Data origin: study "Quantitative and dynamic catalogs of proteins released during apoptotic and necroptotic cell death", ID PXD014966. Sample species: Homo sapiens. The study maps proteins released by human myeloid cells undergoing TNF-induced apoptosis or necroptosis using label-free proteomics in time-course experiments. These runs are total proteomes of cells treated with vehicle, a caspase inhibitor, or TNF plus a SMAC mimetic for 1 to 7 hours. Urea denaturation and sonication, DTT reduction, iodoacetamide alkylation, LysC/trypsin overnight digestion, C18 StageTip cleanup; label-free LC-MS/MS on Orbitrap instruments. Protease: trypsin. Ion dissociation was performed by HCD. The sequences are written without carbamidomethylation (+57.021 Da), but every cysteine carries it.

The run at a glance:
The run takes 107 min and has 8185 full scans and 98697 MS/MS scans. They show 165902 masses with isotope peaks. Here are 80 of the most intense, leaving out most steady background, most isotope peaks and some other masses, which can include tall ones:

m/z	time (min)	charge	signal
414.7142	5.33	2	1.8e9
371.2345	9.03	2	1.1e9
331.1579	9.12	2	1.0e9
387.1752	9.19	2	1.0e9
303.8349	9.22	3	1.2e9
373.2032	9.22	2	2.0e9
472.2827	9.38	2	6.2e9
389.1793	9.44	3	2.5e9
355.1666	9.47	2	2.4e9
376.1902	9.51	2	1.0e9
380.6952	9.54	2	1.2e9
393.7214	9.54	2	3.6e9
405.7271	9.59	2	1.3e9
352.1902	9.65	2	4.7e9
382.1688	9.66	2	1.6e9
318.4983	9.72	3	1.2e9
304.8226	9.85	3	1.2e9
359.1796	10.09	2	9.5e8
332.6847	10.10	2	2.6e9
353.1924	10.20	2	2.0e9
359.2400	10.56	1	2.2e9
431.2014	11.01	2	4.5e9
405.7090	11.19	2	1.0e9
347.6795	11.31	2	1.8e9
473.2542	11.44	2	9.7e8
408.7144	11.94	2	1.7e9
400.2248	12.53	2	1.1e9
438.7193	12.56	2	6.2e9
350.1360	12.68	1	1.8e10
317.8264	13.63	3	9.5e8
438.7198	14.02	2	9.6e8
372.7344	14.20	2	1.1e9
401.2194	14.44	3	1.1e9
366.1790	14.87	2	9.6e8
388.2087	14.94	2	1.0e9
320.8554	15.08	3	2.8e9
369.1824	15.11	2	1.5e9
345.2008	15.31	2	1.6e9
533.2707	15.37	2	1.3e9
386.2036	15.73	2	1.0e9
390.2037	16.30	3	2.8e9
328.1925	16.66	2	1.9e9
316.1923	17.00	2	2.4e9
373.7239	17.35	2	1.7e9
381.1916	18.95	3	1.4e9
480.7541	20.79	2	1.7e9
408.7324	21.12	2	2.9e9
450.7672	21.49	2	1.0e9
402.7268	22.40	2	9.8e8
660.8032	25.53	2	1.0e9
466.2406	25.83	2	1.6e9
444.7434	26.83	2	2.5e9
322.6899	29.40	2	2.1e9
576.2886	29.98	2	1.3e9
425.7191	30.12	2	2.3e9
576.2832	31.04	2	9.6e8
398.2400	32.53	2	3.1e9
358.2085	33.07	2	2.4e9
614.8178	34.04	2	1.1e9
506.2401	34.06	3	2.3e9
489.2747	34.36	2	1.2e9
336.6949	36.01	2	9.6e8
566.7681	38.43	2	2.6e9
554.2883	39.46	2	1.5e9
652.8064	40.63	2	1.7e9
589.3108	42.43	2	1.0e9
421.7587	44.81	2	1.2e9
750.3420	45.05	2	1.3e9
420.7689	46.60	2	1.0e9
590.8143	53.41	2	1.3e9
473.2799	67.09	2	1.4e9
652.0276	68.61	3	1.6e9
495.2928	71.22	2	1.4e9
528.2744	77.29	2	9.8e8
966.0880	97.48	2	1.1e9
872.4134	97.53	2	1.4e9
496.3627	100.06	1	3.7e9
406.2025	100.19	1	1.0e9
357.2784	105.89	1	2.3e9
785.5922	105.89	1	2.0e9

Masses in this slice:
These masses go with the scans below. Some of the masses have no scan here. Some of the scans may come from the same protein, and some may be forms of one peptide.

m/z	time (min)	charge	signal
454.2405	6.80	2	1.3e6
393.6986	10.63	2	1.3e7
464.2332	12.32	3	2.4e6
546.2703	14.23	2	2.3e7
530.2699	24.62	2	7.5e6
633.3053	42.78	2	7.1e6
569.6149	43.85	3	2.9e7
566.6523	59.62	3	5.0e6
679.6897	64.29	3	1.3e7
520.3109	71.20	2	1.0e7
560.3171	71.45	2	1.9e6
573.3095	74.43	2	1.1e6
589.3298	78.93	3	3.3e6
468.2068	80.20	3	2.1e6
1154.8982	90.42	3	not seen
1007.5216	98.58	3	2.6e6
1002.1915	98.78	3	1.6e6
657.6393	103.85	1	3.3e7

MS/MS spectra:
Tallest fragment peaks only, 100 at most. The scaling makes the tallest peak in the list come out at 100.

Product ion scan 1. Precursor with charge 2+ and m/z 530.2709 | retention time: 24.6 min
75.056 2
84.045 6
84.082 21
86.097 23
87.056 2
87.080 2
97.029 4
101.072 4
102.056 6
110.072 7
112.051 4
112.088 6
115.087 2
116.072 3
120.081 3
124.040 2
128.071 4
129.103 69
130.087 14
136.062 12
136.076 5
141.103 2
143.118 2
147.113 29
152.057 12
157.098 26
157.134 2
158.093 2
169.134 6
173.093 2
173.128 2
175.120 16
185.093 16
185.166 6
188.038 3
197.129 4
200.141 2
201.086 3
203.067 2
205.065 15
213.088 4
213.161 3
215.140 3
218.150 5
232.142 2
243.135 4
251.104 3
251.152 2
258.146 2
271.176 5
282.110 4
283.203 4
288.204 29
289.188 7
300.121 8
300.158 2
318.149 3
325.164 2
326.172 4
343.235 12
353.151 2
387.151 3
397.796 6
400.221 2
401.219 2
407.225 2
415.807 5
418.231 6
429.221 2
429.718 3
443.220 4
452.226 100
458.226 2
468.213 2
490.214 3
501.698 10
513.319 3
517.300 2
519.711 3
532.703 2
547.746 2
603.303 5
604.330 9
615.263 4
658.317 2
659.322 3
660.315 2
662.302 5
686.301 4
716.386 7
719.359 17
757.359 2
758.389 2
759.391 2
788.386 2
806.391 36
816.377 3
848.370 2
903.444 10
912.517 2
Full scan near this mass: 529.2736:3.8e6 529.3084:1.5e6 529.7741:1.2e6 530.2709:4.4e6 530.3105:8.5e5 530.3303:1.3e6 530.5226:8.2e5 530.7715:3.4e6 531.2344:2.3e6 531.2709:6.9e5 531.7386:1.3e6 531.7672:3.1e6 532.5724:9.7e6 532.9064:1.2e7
Best candidate: GVPSDSVEAAK
Est. probability: 99%
Close rivals: none
Source protein: Nucleosome assembly protein 1-like 4 (NAP1L4, Q99733)
What each peak is: 452.226 [y9^2], 129.103 [a2], 806.391 [y8], 147.113 [y1], 157.098 [b2], 84.082 [Imm-K-17], 719.359 [y7], 185.093 [internal PS], 130.087 [y1-17], 903.444 [y9], 604.330 [y6], 300.121 [internal PSD], 289.188 [y3], 169.134 [internal VP-28], 418.231 [y4], 84.045 [Imm-E-18], 102.056 [Imm-E], 271.176 [y3-18], 218.150 [y2], 197.129 [internal VP], 443.220 [y9-18^2], 282.110 [internal PSD-18], 615.263 [internal PSDSVE], 387.151 [internal PSDS], 201.086 [internal EA], 788.386 [y8-18], 517.300 [y5], 400.221 [y4-18], 173.093 [internal EA-28], 200.141 [y2-18], 300.158 [internal VEA], 203.067 [internal SD]

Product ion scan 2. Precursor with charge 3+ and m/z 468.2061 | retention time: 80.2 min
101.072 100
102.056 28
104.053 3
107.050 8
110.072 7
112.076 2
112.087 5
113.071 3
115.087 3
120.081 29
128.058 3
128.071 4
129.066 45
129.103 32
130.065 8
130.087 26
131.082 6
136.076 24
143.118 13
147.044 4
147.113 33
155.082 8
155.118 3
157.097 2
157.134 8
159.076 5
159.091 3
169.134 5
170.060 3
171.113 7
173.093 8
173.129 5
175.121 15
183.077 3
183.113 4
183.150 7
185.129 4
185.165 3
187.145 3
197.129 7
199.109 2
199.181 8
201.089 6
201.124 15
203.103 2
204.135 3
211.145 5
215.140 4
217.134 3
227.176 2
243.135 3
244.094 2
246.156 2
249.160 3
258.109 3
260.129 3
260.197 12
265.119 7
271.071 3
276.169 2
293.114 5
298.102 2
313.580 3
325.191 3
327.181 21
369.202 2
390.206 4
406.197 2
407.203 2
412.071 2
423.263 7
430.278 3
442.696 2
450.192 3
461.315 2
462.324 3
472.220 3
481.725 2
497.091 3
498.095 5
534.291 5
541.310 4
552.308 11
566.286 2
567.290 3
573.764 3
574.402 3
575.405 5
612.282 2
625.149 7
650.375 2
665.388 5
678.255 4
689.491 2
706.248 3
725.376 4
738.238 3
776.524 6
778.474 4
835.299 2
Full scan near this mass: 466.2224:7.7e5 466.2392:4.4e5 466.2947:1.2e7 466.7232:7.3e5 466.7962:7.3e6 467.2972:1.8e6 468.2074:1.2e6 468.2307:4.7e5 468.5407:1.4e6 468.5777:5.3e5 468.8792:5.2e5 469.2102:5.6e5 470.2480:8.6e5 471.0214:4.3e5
Best candidate: GAEADQIIEYLK with an iron(III) ion in place of three protons (+52.911 Da); the site is not settled
Est. probability: 90%
Close rivals: none
Source protein: Aminoacyl tRNA synthase complex-interacting multifunctional protein 1 (AIMP1, Q12904)
What each peak is: 101.072 [a2], 129.066 [b2], 147.113 [y1], 129.103 [y1-18], 102.056 [Imm-E], 130.087 [y1-17], 136.076 [Imm-Y], 260.197 [y2], 552.308 [y4], 423.263 [y3], 625.149 [b6], 534.291 [y4-18], 665.388 [y5], 778.474 [y6], 497.091 [b5], 258.109 [b3], 738.238 [b7], 406.197 [internal IEY]

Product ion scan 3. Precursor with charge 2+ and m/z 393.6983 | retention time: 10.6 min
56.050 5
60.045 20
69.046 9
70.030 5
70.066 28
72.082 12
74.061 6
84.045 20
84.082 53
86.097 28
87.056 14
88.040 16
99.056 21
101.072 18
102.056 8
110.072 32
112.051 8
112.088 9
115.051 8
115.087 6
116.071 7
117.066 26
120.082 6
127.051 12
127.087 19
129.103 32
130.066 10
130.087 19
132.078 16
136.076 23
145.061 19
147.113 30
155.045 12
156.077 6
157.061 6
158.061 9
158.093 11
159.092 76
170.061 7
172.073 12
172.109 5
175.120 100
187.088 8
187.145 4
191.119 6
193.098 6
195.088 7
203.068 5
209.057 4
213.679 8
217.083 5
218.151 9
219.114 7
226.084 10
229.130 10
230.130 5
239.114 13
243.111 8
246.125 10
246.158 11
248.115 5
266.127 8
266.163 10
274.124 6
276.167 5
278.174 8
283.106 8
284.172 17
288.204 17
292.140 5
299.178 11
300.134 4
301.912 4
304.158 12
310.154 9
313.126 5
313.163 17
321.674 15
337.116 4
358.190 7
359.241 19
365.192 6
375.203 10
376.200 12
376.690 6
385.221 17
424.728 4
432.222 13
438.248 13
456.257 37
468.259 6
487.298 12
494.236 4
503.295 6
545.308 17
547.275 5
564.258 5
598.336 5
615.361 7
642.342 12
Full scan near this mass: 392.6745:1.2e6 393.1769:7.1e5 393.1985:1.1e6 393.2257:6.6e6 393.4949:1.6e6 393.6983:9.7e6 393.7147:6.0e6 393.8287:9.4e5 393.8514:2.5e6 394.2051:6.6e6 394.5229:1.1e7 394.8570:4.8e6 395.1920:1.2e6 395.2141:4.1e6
Best candidate: GSWATHK
Est. probability: 90%
Close rivals: none
Source protein: Methionine aminopeptidase 1 (METAP1, P53582)
What each peak is: 159.092 [Imm-W], 84.082 [Imm-K-17], 456.257 [y4], 110.072 [Imm-H], 129.103 [y1-18], 147.113 [y1], 117.066 [a2], 60.045 [Imm-S], 130.087 [y1-17], 145.061 [b2], 385.221 [y3], 284.172 [y2], 313.163 [y5-17^2], 321.674 [y5^2], 438.248 [y4-18], 642.342 [y5], 127.051 [b2-18], 266.163 [y2-18], 310.154 [internal ATH], 74.061 [Imm-T], 365.192 [y6^2], 313.126 [b3-18], 292.140 [internal ATH-18]

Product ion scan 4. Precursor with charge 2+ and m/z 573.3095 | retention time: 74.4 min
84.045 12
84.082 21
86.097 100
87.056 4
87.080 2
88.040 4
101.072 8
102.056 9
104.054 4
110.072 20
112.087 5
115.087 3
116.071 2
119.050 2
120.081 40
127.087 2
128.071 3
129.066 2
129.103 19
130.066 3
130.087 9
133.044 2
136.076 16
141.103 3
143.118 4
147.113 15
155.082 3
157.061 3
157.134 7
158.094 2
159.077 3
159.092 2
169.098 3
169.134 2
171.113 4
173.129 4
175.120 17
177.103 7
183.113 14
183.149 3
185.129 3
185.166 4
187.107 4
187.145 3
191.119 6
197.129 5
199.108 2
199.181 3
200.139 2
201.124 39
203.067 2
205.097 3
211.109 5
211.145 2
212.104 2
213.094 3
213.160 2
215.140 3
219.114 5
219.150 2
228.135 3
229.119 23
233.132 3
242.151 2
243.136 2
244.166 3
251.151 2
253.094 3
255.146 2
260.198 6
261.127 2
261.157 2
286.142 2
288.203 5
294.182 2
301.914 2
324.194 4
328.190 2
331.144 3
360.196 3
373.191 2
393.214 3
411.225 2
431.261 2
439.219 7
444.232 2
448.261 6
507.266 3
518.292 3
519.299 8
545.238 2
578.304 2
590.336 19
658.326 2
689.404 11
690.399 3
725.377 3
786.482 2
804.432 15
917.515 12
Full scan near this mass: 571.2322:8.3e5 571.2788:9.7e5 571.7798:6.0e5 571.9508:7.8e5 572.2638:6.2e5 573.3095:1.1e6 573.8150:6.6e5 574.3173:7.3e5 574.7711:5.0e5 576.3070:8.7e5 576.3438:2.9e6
Best candidate: EVLDVAAGMIK
Est. probability: 90%
Close rivals: none
Source protein: Methionine aminopeptidase 1 (METAP1, P53582)
What each peak is: 86.097 [Imm-L/I], 201.124 [a2], 229.119 [b2], 84.082 [Imm-K-17], 129.103 [y1-18], 590.336 [y6], 804.432 [y8], 147.113 [y1], 917.515 [y9], 84.045 [Imm-E-18], 689.404 [y7], 102.056 [a1], 130.087 [y1-17], 519.299 [y5], 101.072 [internal AG-28], 439.219 [b4-18], 448.261 [y4], 260.198 [y2], 211.109 [b2-18], 143.118 [internal VA-28], 324.194 [b3-18], 171.113 [internal VA], 185.166 [internal VL-28], 104.054 [Imm-M], 88.040 [Imm-D], 331.144 [internal AAGM], 242.151 [internal VAA], 286.142 [internal DVA], 213.160 [internal VL], 129.066 [internal AG], 328.190 [internal VLD], 373.191 [internal AGMI]

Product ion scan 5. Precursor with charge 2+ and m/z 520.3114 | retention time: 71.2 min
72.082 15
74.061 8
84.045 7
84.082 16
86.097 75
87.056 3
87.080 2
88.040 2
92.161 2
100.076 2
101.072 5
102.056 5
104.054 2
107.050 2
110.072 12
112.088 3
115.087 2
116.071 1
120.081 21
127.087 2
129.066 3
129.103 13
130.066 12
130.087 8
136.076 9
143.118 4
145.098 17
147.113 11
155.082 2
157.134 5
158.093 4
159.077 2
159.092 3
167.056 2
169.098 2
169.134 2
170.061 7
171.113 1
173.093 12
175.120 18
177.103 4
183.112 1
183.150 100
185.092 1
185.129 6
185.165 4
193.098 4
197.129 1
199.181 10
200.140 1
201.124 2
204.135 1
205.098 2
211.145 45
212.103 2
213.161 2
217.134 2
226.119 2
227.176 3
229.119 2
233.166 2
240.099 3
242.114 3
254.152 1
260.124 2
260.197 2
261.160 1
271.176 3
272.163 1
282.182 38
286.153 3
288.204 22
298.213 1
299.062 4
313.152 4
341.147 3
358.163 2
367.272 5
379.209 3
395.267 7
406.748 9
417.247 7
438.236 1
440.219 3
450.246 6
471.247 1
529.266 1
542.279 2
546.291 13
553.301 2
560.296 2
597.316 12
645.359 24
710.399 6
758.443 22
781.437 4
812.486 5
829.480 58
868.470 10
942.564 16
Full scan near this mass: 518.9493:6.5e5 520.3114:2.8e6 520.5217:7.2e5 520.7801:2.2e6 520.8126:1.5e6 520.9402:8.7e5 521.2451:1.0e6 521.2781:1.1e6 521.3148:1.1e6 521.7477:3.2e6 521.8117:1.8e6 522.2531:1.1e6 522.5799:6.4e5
Best candidate: PLALVEEIR
Est. probability: 99%
Close rivals: none
Source protein: Cancer-related nucleoside-triphosphatase (NTPCR, Q9BSD7)
What each peak is: 183.150 [a2], 86.097 [Imm-L/I], 829.480 [y7], 211.145 [b2], 282.182 [b3], 645.359 [y5], 288.204 [y2], 758.443 [y6], 175.120 [y1], 942.564 [y8], 72.082 [Imm-V], 546.291 [y4], 84.045 [Imm-E-18], 395.267 [b4], 417.247 [y3], 185.129 [internal LA], 102.056 [Imm-E], 367.272 [a4], 157.134 [internal LA-28], 185.165 [internal LV-28], 158.093 [y1-17], 271.176 [y2-17], 112.088 [Imm-R-17], 201.124 [internal VE-28], 358.163 [internal VEE], 213.161 [internal LV], 229.119 [internal VE], 529.266 [y4-17], 298.213 [internal LAL], 471.247 [internal LVEE]

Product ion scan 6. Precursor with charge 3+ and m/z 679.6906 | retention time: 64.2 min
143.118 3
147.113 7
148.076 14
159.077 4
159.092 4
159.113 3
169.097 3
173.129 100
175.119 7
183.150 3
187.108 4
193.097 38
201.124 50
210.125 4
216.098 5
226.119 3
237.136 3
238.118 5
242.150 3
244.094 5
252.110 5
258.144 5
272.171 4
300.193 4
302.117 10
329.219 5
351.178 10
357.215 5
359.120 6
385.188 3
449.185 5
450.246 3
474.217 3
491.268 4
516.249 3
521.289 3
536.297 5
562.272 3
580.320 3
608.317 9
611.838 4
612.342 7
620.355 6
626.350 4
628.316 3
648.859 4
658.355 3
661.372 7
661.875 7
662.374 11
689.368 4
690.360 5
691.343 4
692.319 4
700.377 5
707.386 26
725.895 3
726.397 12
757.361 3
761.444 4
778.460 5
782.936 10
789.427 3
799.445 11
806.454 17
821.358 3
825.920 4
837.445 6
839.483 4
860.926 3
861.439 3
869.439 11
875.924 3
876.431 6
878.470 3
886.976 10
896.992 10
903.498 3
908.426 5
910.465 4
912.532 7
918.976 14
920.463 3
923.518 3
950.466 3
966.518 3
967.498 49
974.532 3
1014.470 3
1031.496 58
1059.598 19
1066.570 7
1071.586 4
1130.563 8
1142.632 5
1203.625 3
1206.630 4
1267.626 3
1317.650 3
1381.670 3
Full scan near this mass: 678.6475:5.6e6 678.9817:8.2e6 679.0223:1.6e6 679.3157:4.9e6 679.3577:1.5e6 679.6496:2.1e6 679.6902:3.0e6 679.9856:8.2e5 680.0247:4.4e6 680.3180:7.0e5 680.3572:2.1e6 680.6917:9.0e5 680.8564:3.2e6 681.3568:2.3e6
Best candidate: TVVSGLVNHVPLEQM(+15.99)QNR
Est. probability: 99%
Close rivals: none
Source protein: Aminoacyl tRNA synthase complex-interacting multifunctional protein 1 (AIMP1, Q12904)
What each peak is: 173.129 [a2], 1031.496 [y8], 201.124 [b2], 967.498 [y8-64], 918.976 [y16^2], 869.439 [y15^2], 886.976 [y16-64^2], 351.178 [internal VNH], 1130.563 [y9], 175.119 [y1], 1066.570 [y9-64], 837.445 [y15-64^2], 258.144 [internal SGL], 357.215 [internal VSGL], 300.193 [b3], 691.343 [y11^2], 910.465 [y16-17^2], 692.319 [y5], 825.920 [y14^2], 860.926 [y15-17^2], 450.246 [internal VNHV], 1267.626 [y10], 628.316 [y5-64], 1203.625 [y10-64], 516.249 [y8^2], 1014.470 [y8-17], 821.358 [y6], 757.361 [y6-64], 658.355 [precursor-64^3], 1381.670 [y11]

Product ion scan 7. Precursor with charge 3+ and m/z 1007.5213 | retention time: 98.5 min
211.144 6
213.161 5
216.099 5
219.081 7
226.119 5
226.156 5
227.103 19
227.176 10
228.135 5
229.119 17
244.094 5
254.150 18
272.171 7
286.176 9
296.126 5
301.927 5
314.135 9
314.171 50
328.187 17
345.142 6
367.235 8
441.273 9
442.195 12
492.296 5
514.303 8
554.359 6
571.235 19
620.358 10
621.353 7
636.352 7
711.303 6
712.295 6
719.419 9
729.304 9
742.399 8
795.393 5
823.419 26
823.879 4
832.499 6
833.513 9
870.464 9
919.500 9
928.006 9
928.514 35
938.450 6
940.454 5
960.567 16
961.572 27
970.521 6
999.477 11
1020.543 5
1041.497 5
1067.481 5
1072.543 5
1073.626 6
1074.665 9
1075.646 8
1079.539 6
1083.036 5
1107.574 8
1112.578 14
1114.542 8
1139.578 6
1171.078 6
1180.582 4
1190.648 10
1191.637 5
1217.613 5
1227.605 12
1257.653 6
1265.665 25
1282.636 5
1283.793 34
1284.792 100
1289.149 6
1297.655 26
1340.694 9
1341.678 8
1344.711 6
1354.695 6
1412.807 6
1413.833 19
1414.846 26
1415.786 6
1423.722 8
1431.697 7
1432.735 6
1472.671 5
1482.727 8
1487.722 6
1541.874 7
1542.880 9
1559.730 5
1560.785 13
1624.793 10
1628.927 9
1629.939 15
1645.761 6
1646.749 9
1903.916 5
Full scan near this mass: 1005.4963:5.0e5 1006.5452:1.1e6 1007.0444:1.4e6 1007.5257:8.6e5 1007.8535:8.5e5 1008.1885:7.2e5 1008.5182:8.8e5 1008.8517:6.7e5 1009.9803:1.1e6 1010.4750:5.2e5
Best candidate: AEIIPGVLFIDEVHM(+15.99)LDIESFSFLNR
Est. probability: 99%
Close rivals: none
Source protein: RuvB-like 2 (RUVBL2, Q9Y230)
What each peak is: 314.171 [b3], 1297.655 [y22^2], 1265.665 [y22-64^2], 1112.578 [y9], 1560.785 [y13-64], 1227.605 [y10], 1624.793 [y13], 286.176 [a3], 1340.694 [y11], 1423.722 [b25^2], 1114.542 [y18^2], 636.352 [y5], 1487.722 [y12], 1289.149 [y22-17^2], 1171.078 [y19^2], 1903.916 [y16-64]

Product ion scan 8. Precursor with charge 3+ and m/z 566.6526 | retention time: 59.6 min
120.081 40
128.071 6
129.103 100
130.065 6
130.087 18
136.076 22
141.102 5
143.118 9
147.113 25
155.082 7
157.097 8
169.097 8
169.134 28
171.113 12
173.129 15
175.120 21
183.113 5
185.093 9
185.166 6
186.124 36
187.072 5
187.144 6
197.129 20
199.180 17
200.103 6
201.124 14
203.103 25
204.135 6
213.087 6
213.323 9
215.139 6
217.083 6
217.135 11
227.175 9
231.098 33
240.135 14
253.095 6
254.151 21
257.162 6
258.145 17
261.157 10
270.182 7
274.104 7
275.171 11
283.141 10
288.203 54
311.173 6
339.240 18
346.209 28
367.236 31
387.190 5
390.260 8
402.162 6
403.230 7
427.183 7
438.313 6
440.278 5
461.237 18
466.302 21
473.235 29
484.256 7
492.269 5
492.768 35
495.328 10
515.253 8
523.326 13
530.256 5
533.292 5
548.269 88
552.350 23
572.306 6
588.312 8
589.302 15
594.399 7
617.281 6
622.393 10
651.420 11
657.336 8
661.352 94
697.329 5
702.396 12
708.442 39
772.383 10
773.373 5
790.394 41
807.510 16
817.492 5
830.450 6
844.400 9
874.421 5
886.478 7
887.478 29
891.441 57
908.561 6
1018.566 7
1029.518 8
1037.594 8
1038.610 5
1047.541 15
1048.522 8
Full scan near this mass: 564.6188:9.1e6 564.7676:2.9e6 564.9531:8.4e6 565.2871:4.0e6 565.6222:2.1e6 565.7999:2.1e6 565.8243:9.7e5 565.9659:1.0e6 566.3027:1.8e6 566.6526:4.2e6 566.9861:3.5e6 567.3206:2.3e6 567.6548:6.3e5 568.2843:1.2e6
Best candidate: GKPVGLVGVTELSDAQK
Est. probability: 99%
Close rivals: none
Source protein: SURP and G-patch domain-containing protein 1 (SUGP1, Q8IWZ8)
What each peak is: 129.103 [y1-18], 661.352 [y6], 548.269 [y5], 891.441 [y8], 790.394 [y7], 708.442 [b8], 186.124 [b2], 367.236 [internal PVGL], 346.209 [y3], 147.113 [y1], 552.350 [b6], 466.302 [internal PVGLV], 254.151 [internal PVG], 461.237 [y4], 130.087 [y1-17], 258.145 [y2-17], 807.510 [b9], 1047.541 [y10], 523.326 [internal PVGLVG], 651.420 [b7], 275.171 [y2], 772.383 [y7-18], 1029.518 [y10-18], 169.097 [b2-17], 1037.594 [b11], 274.104 [internal SDA], 270.182 [internal VGL], 908.561 [b10], 257.162 [y2-18], 402.162 [internal SDAQ], 387.190 [y7-17^2], 874.421 [y8-17], 530.256 [y5-18], 183.113 [b4-17^2], 773.373 [y7-17]
Probable co-eluting peptide: FPGQLNADLR/2 at m/z 565.80, with 175.120 [y1], 288.203 [y2], 403.230 [y3], 588.312 [y5], 657.336 [b6], 886.478 [y8]

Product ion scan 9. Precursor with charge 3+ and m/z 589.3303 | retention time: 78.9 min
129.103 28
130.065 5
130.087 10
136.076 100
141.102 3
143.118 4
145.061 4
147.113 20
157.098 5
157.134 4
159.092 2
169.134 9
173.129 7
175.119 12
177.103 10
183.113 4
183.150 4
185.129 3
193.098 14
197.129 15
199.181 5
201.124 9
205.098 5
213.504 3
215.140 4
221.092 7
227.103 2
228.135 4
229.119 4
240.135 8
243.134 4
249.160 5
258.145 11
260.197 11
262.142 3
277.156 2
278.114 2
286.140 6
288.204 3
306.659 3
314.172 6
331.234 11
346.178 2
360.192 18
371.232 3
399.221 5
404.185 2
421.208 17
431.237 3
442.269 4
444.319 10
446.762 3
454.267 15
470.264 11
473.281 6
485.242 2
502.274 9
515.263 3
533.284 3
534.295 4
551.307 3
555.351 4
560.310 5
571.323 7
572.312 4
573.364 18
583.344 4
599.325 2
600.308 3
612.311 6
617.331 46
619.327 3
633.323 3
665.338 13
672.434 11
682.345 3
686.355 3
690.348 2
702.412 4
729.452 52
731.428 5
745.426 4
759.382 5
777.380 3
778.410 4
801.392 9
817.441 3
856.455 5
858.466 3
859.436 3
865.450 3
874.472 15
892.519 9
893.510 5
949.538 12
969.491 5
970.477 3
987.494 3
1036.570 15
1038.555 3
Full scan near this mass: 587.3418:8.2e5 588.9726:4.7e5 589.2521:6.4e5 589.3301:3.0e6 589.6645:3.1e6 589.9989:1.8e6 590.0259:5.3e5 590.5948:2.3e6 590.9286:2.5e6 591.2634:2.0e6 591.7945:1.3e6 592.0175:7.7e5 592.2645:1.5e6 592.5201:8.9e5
Best candidate: KEPVYLSGYGVELAIK
Est. probability: 99%
Close rivals: none
Source protein: UDP-glucose:glycoprotein glucosyltransferase 1 (UGGT1, Q9NYU2)
What each peak is: 136.076 [Imm-Y], 729.452 [y7], 617.331 [b5], 129.103 [y1-18], 147.113 [y1], 573.364 [y5], 360.192 [internal PVY], 421.208 [internal YLSG], 874.472 [b8], 197.129 [internal PV], 1036.570 [y10], 454.267 [b4], 193.098 [internal GY-28], 949.538 [y9], 331.234 [y3], 258.145 [b2], 260.197 [y2], 672.434 [y6], 130.087 [y1-17], 444.319 [y4], 892.519 [y8], 169.134 [internal PV-28], 201.124 [internal LS], 240.135 [b2-18], 221.092 [internal GY], 173.129 [internal LS-28], 473.281 [internal PVYL], 286.140 [internal GVE], 314.172 [internal ELA], 157.098 [internal GV], 249.160 [internal YL-28], 560.310 [internal PVYLS], 856.455 [b8-18], 183.113 [internal LS-18], 215.140 [internal EL-28], 145.061 [internal SG], 157.134 [internal LA-28], 229.119 [internal VE], 243.134 [internal EL], 555.351 [y5-18], 600.308 [b5-17], 185.129 [internal LA], 446.762 [y8^2], 817.441 [b7], 599.325 [b5-18], 278.114 [internal GYG], 227.103 [internal EP], 277.156 [internal YL]

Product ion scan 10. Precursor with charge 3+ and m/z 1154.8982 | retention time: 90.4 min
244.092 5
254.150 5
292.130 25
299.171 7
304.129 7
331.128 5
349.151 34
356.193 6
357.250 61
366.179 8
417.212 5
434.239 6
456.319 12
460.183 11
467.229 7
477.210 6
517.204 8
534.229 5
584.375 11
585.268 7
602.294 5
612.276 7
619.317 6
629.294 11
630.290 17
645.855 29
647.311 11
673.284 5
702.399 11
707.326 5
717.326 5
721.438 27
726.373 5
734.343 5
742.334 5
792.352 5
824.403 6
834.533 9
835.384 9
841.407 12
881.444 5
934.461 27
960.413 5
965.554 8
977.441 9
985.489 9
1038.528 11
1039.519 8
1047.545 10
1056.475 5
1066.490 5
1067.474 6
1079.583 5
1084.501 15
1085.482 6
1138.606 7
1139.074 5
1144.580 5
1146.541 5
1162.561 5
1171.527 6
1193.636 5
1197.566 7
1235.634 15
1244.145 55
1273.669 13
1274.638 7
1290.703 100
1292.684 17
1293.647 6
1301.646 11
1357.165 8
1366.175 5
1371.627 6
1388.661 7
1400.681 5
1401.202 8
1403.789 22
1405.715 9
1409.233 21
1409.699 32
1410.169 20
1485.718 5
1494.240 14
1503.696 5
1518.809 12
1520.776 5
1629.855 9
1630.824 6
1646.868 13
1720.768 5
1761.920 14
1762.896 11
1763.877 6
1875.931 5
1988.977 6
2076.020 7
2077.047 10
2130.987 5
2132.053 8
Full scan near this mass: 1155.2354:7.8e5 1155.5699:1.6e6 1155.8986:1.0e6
Best candidate: no confident match

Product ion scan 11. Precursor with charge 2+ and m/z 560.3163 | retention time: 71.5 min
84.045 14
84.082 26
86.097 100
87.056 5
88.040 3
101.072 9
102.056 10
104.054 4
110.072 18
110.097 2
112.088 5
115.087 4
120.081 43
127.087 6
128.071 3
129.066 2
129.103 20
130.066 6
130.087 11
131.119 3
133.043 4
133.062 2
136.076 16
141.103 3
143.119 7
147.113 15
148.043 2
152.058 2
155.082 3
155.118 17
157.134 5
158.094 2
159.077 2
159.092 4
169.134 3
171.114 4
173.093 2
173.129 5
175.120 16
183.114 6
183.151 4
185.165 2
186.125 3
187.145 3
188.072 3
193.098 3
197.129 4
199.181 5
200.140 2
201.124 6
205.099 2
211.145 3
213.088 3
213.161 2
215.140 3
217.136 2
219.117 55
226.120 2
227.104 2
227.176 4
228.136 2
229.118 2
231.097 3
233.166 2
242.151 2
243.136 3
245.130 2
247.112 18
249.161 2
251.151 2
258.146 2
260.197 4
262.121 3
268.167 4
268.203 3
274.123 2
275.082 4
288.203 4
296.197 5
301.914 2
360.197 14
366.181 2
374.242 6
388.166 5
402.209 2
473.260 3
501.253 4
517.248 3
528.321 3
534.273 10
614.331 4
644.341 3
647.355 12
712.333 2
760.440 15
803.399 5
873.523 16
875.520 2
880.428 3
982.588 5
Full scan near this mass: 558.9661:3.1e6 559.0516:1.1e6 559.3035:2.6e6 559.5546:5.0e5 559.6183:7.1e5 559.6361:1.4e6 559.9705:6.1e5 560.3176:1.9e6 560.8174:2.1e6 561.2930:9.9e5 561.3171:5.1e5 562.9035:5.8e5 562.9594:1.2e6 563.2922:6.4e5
Best candidate: M(+15.99)VILLCNLK
Est. probability: 99%
Close rivals: none
Source protein: Aminoacyl tRNA synthase complex-interacting multifunctional protein 1 (AIMP1, Q12904)
What each peak is: 86.097 [Imm-L/I], 219.117 [a2], 84.082 [Imm-K-17], 129.103 [y1-18], 247.112 [b2], 873.523 [y7], 760.440 [y6], 147.113 [y1], 360.197 [b3], 647.355 [y5], 130.087 [y1-17], 534.273 [y4], 374.242 [y3], 183.114 [b2-64], 296.197 [b3-64], 87.056 [Imm-N], 388.166 [internal LCN], 501.253 [internal LLCN], 104.054 [Imm-M], 133.043 [Imm-C(cam)], 260.197 [y2], 517.248 [y4-17], 528.321 [precursor-64^2]

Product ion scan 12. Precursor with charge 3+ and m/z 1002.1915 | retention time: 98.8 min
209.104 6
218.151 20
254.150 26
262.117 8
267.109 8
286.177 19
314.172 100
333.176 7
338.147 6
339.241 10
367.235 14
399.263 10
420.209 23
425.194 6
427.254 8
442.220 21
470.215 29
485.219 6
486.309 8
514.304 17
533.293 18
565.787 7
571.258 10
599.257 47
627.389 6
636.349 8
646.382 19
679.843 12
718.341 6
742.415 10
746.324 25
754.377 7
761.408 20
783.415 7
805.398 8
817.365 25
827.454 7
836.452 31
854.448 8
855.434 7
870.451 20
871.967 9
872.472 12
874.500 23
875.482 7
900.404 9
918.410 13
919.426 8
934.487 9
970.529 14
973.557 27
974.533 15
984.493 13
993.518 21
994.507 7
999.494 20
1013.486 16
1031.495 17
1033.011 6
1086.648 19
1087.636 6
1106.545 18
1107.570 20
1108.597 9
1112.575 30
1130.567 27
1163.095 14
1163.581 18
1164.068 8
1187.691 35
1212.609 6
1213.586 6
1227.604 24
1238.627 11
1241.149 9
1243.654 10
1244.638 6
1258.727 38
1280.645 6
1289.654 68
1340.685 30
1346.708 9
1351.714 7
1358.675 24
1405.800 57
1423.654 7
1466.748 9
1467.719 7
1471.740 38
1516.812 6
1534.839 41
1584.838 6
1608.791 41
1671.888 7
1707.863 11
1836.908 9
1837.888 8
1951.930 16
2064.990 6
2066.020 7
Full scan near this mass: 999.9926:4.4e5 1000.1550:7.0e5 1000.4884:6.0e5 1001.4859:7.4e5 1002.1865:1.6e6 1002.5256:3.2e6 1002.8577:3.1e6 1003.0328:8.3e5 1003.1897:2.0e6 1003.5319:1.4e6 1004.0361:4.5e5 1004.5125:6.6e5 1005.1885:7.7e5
Against scan 7, the neutral mass is about 15.99 Da lighter. The peaks in common include scan 7's b3, y5, y9, y10 and y11. Moved by the same mass, divided by the ion's charge: that scan's y12 to 1471.740, y13 to 1608.791, y18^2 to 1106.545, y19^2 to 1163.095, y22^2 to 1289.654.
Best candidate: AEIIPGVLFIDEVHMLDIESFSFLNR
Est. probability: 99%
Close rivals: none
Source protein: RuvB-like 2 (RUVBL2, Q9Y230)
What each peak is: 314.172 [b3], 1289.654 [y22^2], 1608.791 [y13], 1471.740 [y12], 1340.685 [y11], 1112.575 [y9], 254.150 [internal PGV], 1227.604 [y10], 999.494 [y8], 870.451 [y7], 286.177 [a3], 1106.545 [y18^2], 514.304 [internal PGVLF], 1951.930 [y16], 367.235 [internal IPGV], 1163.095 [y19^2], 1707.863 [y14], 399.263 [a4], 1836.908 [y15], 1241.149 [y21^2], 636.349 [y5], 427.254 [b4], 783.415 [y6], 627.389 [internal PGVLFI], 1212.609 [y20^2], 1033.011 [y17^2], 2064.990 [y17], 1280.645 [y22-18^2]

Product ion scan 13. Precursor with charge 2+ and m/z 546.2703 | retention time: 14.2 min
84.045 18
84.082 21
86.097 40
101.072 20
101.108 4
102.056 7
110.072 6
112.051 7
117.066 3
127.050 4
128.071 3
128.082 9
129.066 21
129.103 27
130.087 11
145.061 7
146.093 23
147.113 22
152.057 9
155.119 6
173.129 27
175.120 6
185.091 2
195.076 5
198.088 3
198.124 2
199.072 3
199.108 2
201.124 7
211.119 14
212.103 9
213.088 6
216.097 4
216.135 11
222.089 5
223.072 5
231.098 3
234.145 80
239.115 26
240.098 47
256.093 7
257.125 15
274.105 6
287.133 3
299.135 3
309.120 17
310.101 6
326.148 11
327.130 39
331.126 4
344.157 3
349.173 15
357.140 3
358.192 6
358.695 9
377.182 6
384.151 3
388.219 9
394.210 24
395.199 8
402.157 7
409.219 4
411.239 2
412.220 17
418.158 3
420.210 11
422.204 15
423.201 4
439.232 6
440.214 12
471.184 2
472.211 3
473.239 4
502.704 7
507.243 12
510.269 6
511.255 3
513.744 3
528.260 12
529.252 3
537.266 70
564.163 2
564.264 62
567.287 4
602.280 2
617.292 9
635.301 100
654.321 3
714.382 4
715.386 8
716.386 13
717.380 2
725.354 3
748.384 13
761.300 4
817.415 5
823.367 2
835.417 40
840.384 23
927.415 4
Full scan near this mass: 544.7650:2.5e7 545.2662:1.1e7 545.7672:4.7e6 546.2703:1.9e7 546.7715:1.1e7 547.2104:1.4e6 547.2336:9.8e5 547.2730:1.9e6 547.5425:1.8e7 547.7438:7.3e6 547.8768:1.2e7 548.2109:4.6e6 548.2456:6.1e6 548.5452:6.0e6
Best candidate: QQSIAGSADSK
Est. probability: 99%
Close rivals: none
Source protein: Aminoacyl tRNA synthase complex-interacting multifunctional protein 1 (AIMP1, Q12904)
What each peak is: 635.301 [y7], 234.145 [y2], 537.266 [precursor-18^2], 564.264 [y6], 240.098 [b2-17], 835.417 [y9], 86.097 [Imm-L/I], 327.130 [b3-17], 173.129 [internal SI-28], 129.103 [y1-18], 239.115 [b2-18], 840.384 [b9-18], 147.113 [y1], 84.082 [Imm-K-17], 129.066 [internal AG], 101.072 [a1], 84.045 [Imm-Q-17], 257.125 [b2], 349.173 [y3], 748.384 [y8], 507.243 [y5], 440.214 [b4-17], 216.135 [y2-18], 420.210 [y4], 130.087 [y1-17], 326.148 [b3-18], 617.292 [y7-18], 201.124 [internal SI], 256.093 [internal SAD-18], 145.061 [internal GS], 439.232 [b4-18], 274.105 [internal SAD], 510.269 [b5-18], 216.097 [internal QS], 567.287 [b6-18], 331.126 [internal GSAD], 101.108 [Imm-K], 473.239 [y10-18^2], 127.050 [internal GS-18], 927.415 [b10-18], 344.157 [b3], 654.321 [b7-18], 117.066 [internal GS-28], 511.255 [b5-17], 725.354 [b8-18], 198.088 [internal QS-18], 287.133 [internal AGSA]

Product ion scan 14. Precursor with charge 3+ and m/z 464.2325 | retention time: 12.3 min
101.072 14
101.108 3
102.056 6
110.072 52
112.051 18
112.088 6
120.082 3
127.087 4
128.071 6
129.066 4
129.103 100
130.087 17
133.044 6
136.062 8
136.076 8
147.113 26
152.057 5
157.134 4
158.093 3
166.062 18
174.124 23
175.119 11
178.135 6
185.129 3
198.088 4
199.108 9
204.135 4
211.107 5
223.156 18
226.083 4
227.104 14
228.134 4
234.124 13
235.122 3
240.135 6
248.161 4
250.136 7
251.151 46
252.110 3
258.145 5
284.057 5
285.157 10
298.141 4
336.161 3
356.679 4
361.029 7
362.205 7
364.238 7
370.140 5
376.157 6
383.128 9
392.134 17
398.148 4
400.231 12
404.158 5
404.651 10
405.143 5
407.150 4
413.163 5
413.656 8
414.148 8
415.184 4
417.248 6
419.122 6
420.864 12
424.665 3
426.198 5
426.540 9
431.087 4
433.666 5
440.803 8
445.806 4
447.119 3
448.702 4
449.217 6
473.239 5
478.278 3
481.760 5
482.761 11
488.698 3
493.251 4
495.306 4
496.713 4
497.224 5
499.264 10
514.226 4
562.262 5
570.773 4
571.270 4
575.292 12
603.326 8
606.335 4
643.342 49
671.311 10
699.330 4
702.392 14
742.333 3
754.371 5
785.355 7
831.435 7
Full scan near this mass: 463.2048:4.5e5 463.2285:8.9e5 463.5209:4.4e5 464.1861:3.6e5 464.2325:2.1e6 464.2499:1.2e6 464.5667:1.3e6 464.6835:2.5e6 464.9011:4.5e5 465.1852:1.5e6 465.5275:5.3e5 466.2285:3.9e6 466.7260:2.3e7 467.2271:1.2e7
Best candidate: LHLNQNGDHNTK
Est. probability: 99%
Close rivals: none
Source protein: COMM domain-containing protein 2 (COMMD2, Q86X83)
What each peak is: 129.103 [y1-18], 110.072 [Imm-H], 251.151 [b2], 147.113 [y1], 223.156 [a2], 130.087 [y1-17], 101.072 [Imm-Q], 499.264 [y4], 671.311 [y6], 426.540 [y11^3], 250.136 [y4^2], 364.238 [b3], 362.205 [y3], 785.355 [y7], 562.262 [y10-17^2], 571.270 [y10^2 M+1], 448.702 [y8-17^2], 570.773 [y10^2], 514.226 [y9^2], 493.251 [internal HLNQ], 606.335 [b5], 248.161 [y2], 478.278 [b4], 101.108 [Imm-K], 336.161 [y6^2]

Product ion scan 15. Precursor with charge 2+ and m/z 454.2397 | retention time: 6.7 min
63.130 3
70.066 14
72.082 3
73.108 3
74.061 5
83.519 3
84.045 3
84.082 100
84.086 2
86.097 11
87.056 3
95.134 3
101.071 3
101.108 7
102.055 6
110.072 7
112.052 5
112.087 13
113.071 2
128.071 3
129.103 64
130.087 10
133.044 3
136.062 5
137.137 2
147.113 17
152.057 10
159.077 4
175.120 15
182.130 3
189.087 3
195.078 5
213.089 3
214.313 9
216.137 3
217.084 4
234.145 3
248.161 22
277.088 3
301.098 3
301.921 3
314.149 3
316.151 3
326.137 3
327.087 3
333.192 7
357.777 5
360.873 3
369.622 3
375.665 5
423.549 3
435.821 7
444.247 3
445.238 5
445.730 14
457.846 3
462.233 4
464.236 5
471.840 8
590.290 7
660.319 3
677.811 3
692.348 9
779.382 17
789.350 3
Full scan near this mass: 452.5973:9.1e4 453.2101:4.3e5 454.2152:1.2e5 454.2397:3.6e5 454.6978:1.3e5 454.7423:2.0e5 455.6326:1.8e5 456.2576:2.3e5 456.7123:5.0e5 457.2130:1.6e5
Best candidate: KSEVSETK
Est. probability: 98%
Close rivals: none
Source protein: MAP7 domain-containing protein 1 (MAP7D1, Q3KQU3)
What each peak is: 84.082 [Imm-K-17], 129.103 [y1-18], 248.161 [y2], 147.113 [y1], 779.382 [y7], 445.730 [precursor-17^2], 130.087 [y1-17], 692.348 [y6], 101.108 [a1], 102.055 [Imm-E], 445.238 [precursor-18^2], 464.236 [y4], 74.061 [Imm-T], 660.319 [b6], 72.082 [Imm-V], 84.045 [Imm-E-18], 216.137 [b2], 444.247 [b4], 316.151 [internal SEV]

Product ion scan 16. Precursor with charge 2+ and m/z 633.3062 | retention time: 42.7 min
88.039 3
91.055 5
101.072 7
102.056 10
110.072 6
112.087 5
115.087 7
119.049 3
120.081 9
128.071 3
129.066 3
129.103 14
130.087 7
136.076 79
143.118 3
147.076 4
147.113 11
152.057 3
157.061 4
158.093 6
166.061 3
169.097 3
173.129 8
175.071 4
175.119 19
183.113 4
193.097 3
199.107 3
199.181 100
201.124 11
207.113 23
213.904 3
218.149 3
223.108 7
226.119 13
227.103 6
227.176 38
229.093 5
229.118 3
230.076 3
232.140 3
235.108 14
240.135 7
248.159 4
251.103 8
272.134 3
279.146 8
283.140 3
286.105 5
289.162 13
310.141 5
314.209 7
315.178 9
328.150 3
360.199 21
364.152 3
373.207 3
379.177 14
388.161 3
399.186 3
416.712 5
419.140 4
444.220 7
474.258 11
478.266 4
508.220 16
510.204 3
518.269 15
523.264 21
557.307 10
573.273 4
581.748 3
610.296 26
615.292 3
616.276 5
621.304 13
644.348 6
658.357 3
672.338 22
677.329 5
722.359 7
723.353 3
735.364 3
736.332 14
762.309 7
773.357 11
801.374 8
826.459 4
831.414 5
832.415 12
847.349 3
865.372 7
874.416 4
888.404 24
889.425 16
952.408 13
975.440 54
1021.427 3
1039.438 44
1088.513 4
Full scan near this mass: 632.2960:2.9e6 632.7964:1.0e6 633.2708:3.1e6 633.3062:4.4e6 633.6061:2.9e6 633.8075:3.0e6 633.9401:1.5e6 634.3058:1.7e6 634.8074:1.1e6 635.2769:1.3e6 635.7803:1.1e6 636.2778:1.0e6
Best candidate: LLSSEDIEGM(+15.99)R
Est. probability: 99%
Close rivals: none
Source protein: Methionine aminopeptidase 1 (METAP1, P53582)
What each peak is: 199.181 [a2], 975.440 [y9-64], 1039.438 [y9], 227.176 [b2], 888.404 [y8-64], 175.119 [y1], 508.220 [y4], 379.177 [y3], 736.332 [y6], 621.304 [y5], 952.408 [y8], 557.307 [y5-64], 102.056 [Imm-E], 315.178 [y3-64], 801.374 [y7-64], 444.220 [y4-64], 865.372 [y7], 314.209 [b3], 158.093 [y1-17], 112.087 [Imm-R-17], 419.140 [internal SSED], 88.039 [Imm-D], 1021.427 [y9-18]

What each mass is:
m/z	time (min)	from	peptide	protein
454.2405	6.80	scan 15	KSEVSETK	MAP7D1
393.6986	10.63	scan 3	GSWATHK	METAP1
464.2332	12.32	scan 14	LHLNQNGDHNTK	COMMD2
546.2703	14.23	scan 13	QQSIAGSADSK	AIMP1
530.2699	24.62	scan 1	GVPSDSVEAAK	NAP1L4
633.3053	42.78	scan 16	LLSSEDIEGM(+15.99)R	METAP1
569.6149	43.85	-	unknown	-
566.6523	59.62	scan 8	GKPVGLVGVTELSDAQK	SUGP1
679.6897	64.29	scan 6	TVVSGLVNHVPLEQM(+15.99)QNR	AIMP1
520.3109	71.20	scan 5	PLALVEEIR	NTPCR
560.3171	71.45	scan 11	M(+15.99)VILLCNLK	AIMP1
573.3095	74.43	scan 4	EVLDVAAGMIK	METAP1
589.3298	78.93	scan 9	KEPVYLSGYGVELAIK	UGGT1
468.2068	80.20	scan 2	GAEADQIIEYLK and an iron(III) ion in place of three protons (+52.911 Da), position not fixed by the fragments	AIMP1
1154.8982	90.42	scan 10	unknown	-
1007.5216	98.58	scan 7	AEIIPGVLFIDEVHM(+15.99)LDIESFSFLNR	RUVBL2
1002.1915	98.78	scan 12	AEIIPGVLFIDEVHMLDIESFSFLNR	RUVBL2
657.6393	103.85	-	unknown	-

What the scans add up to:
- Scans 2, 6, 11 and 13: 4 peptides of Aminoacyl tRNA synthase complex-interacting multifunctional protein 1 (AIMP1, Q12904). These scans cover residues 15-26, 138-148 and 188-214 of its 312 residues.
- Scans 3, 4 and 16: 3 peptides of Methionine aminopeptidase 1 (METAP1, P53582). These scans cover residues 43-49, 130-140 and 148-158 of its 386 residues.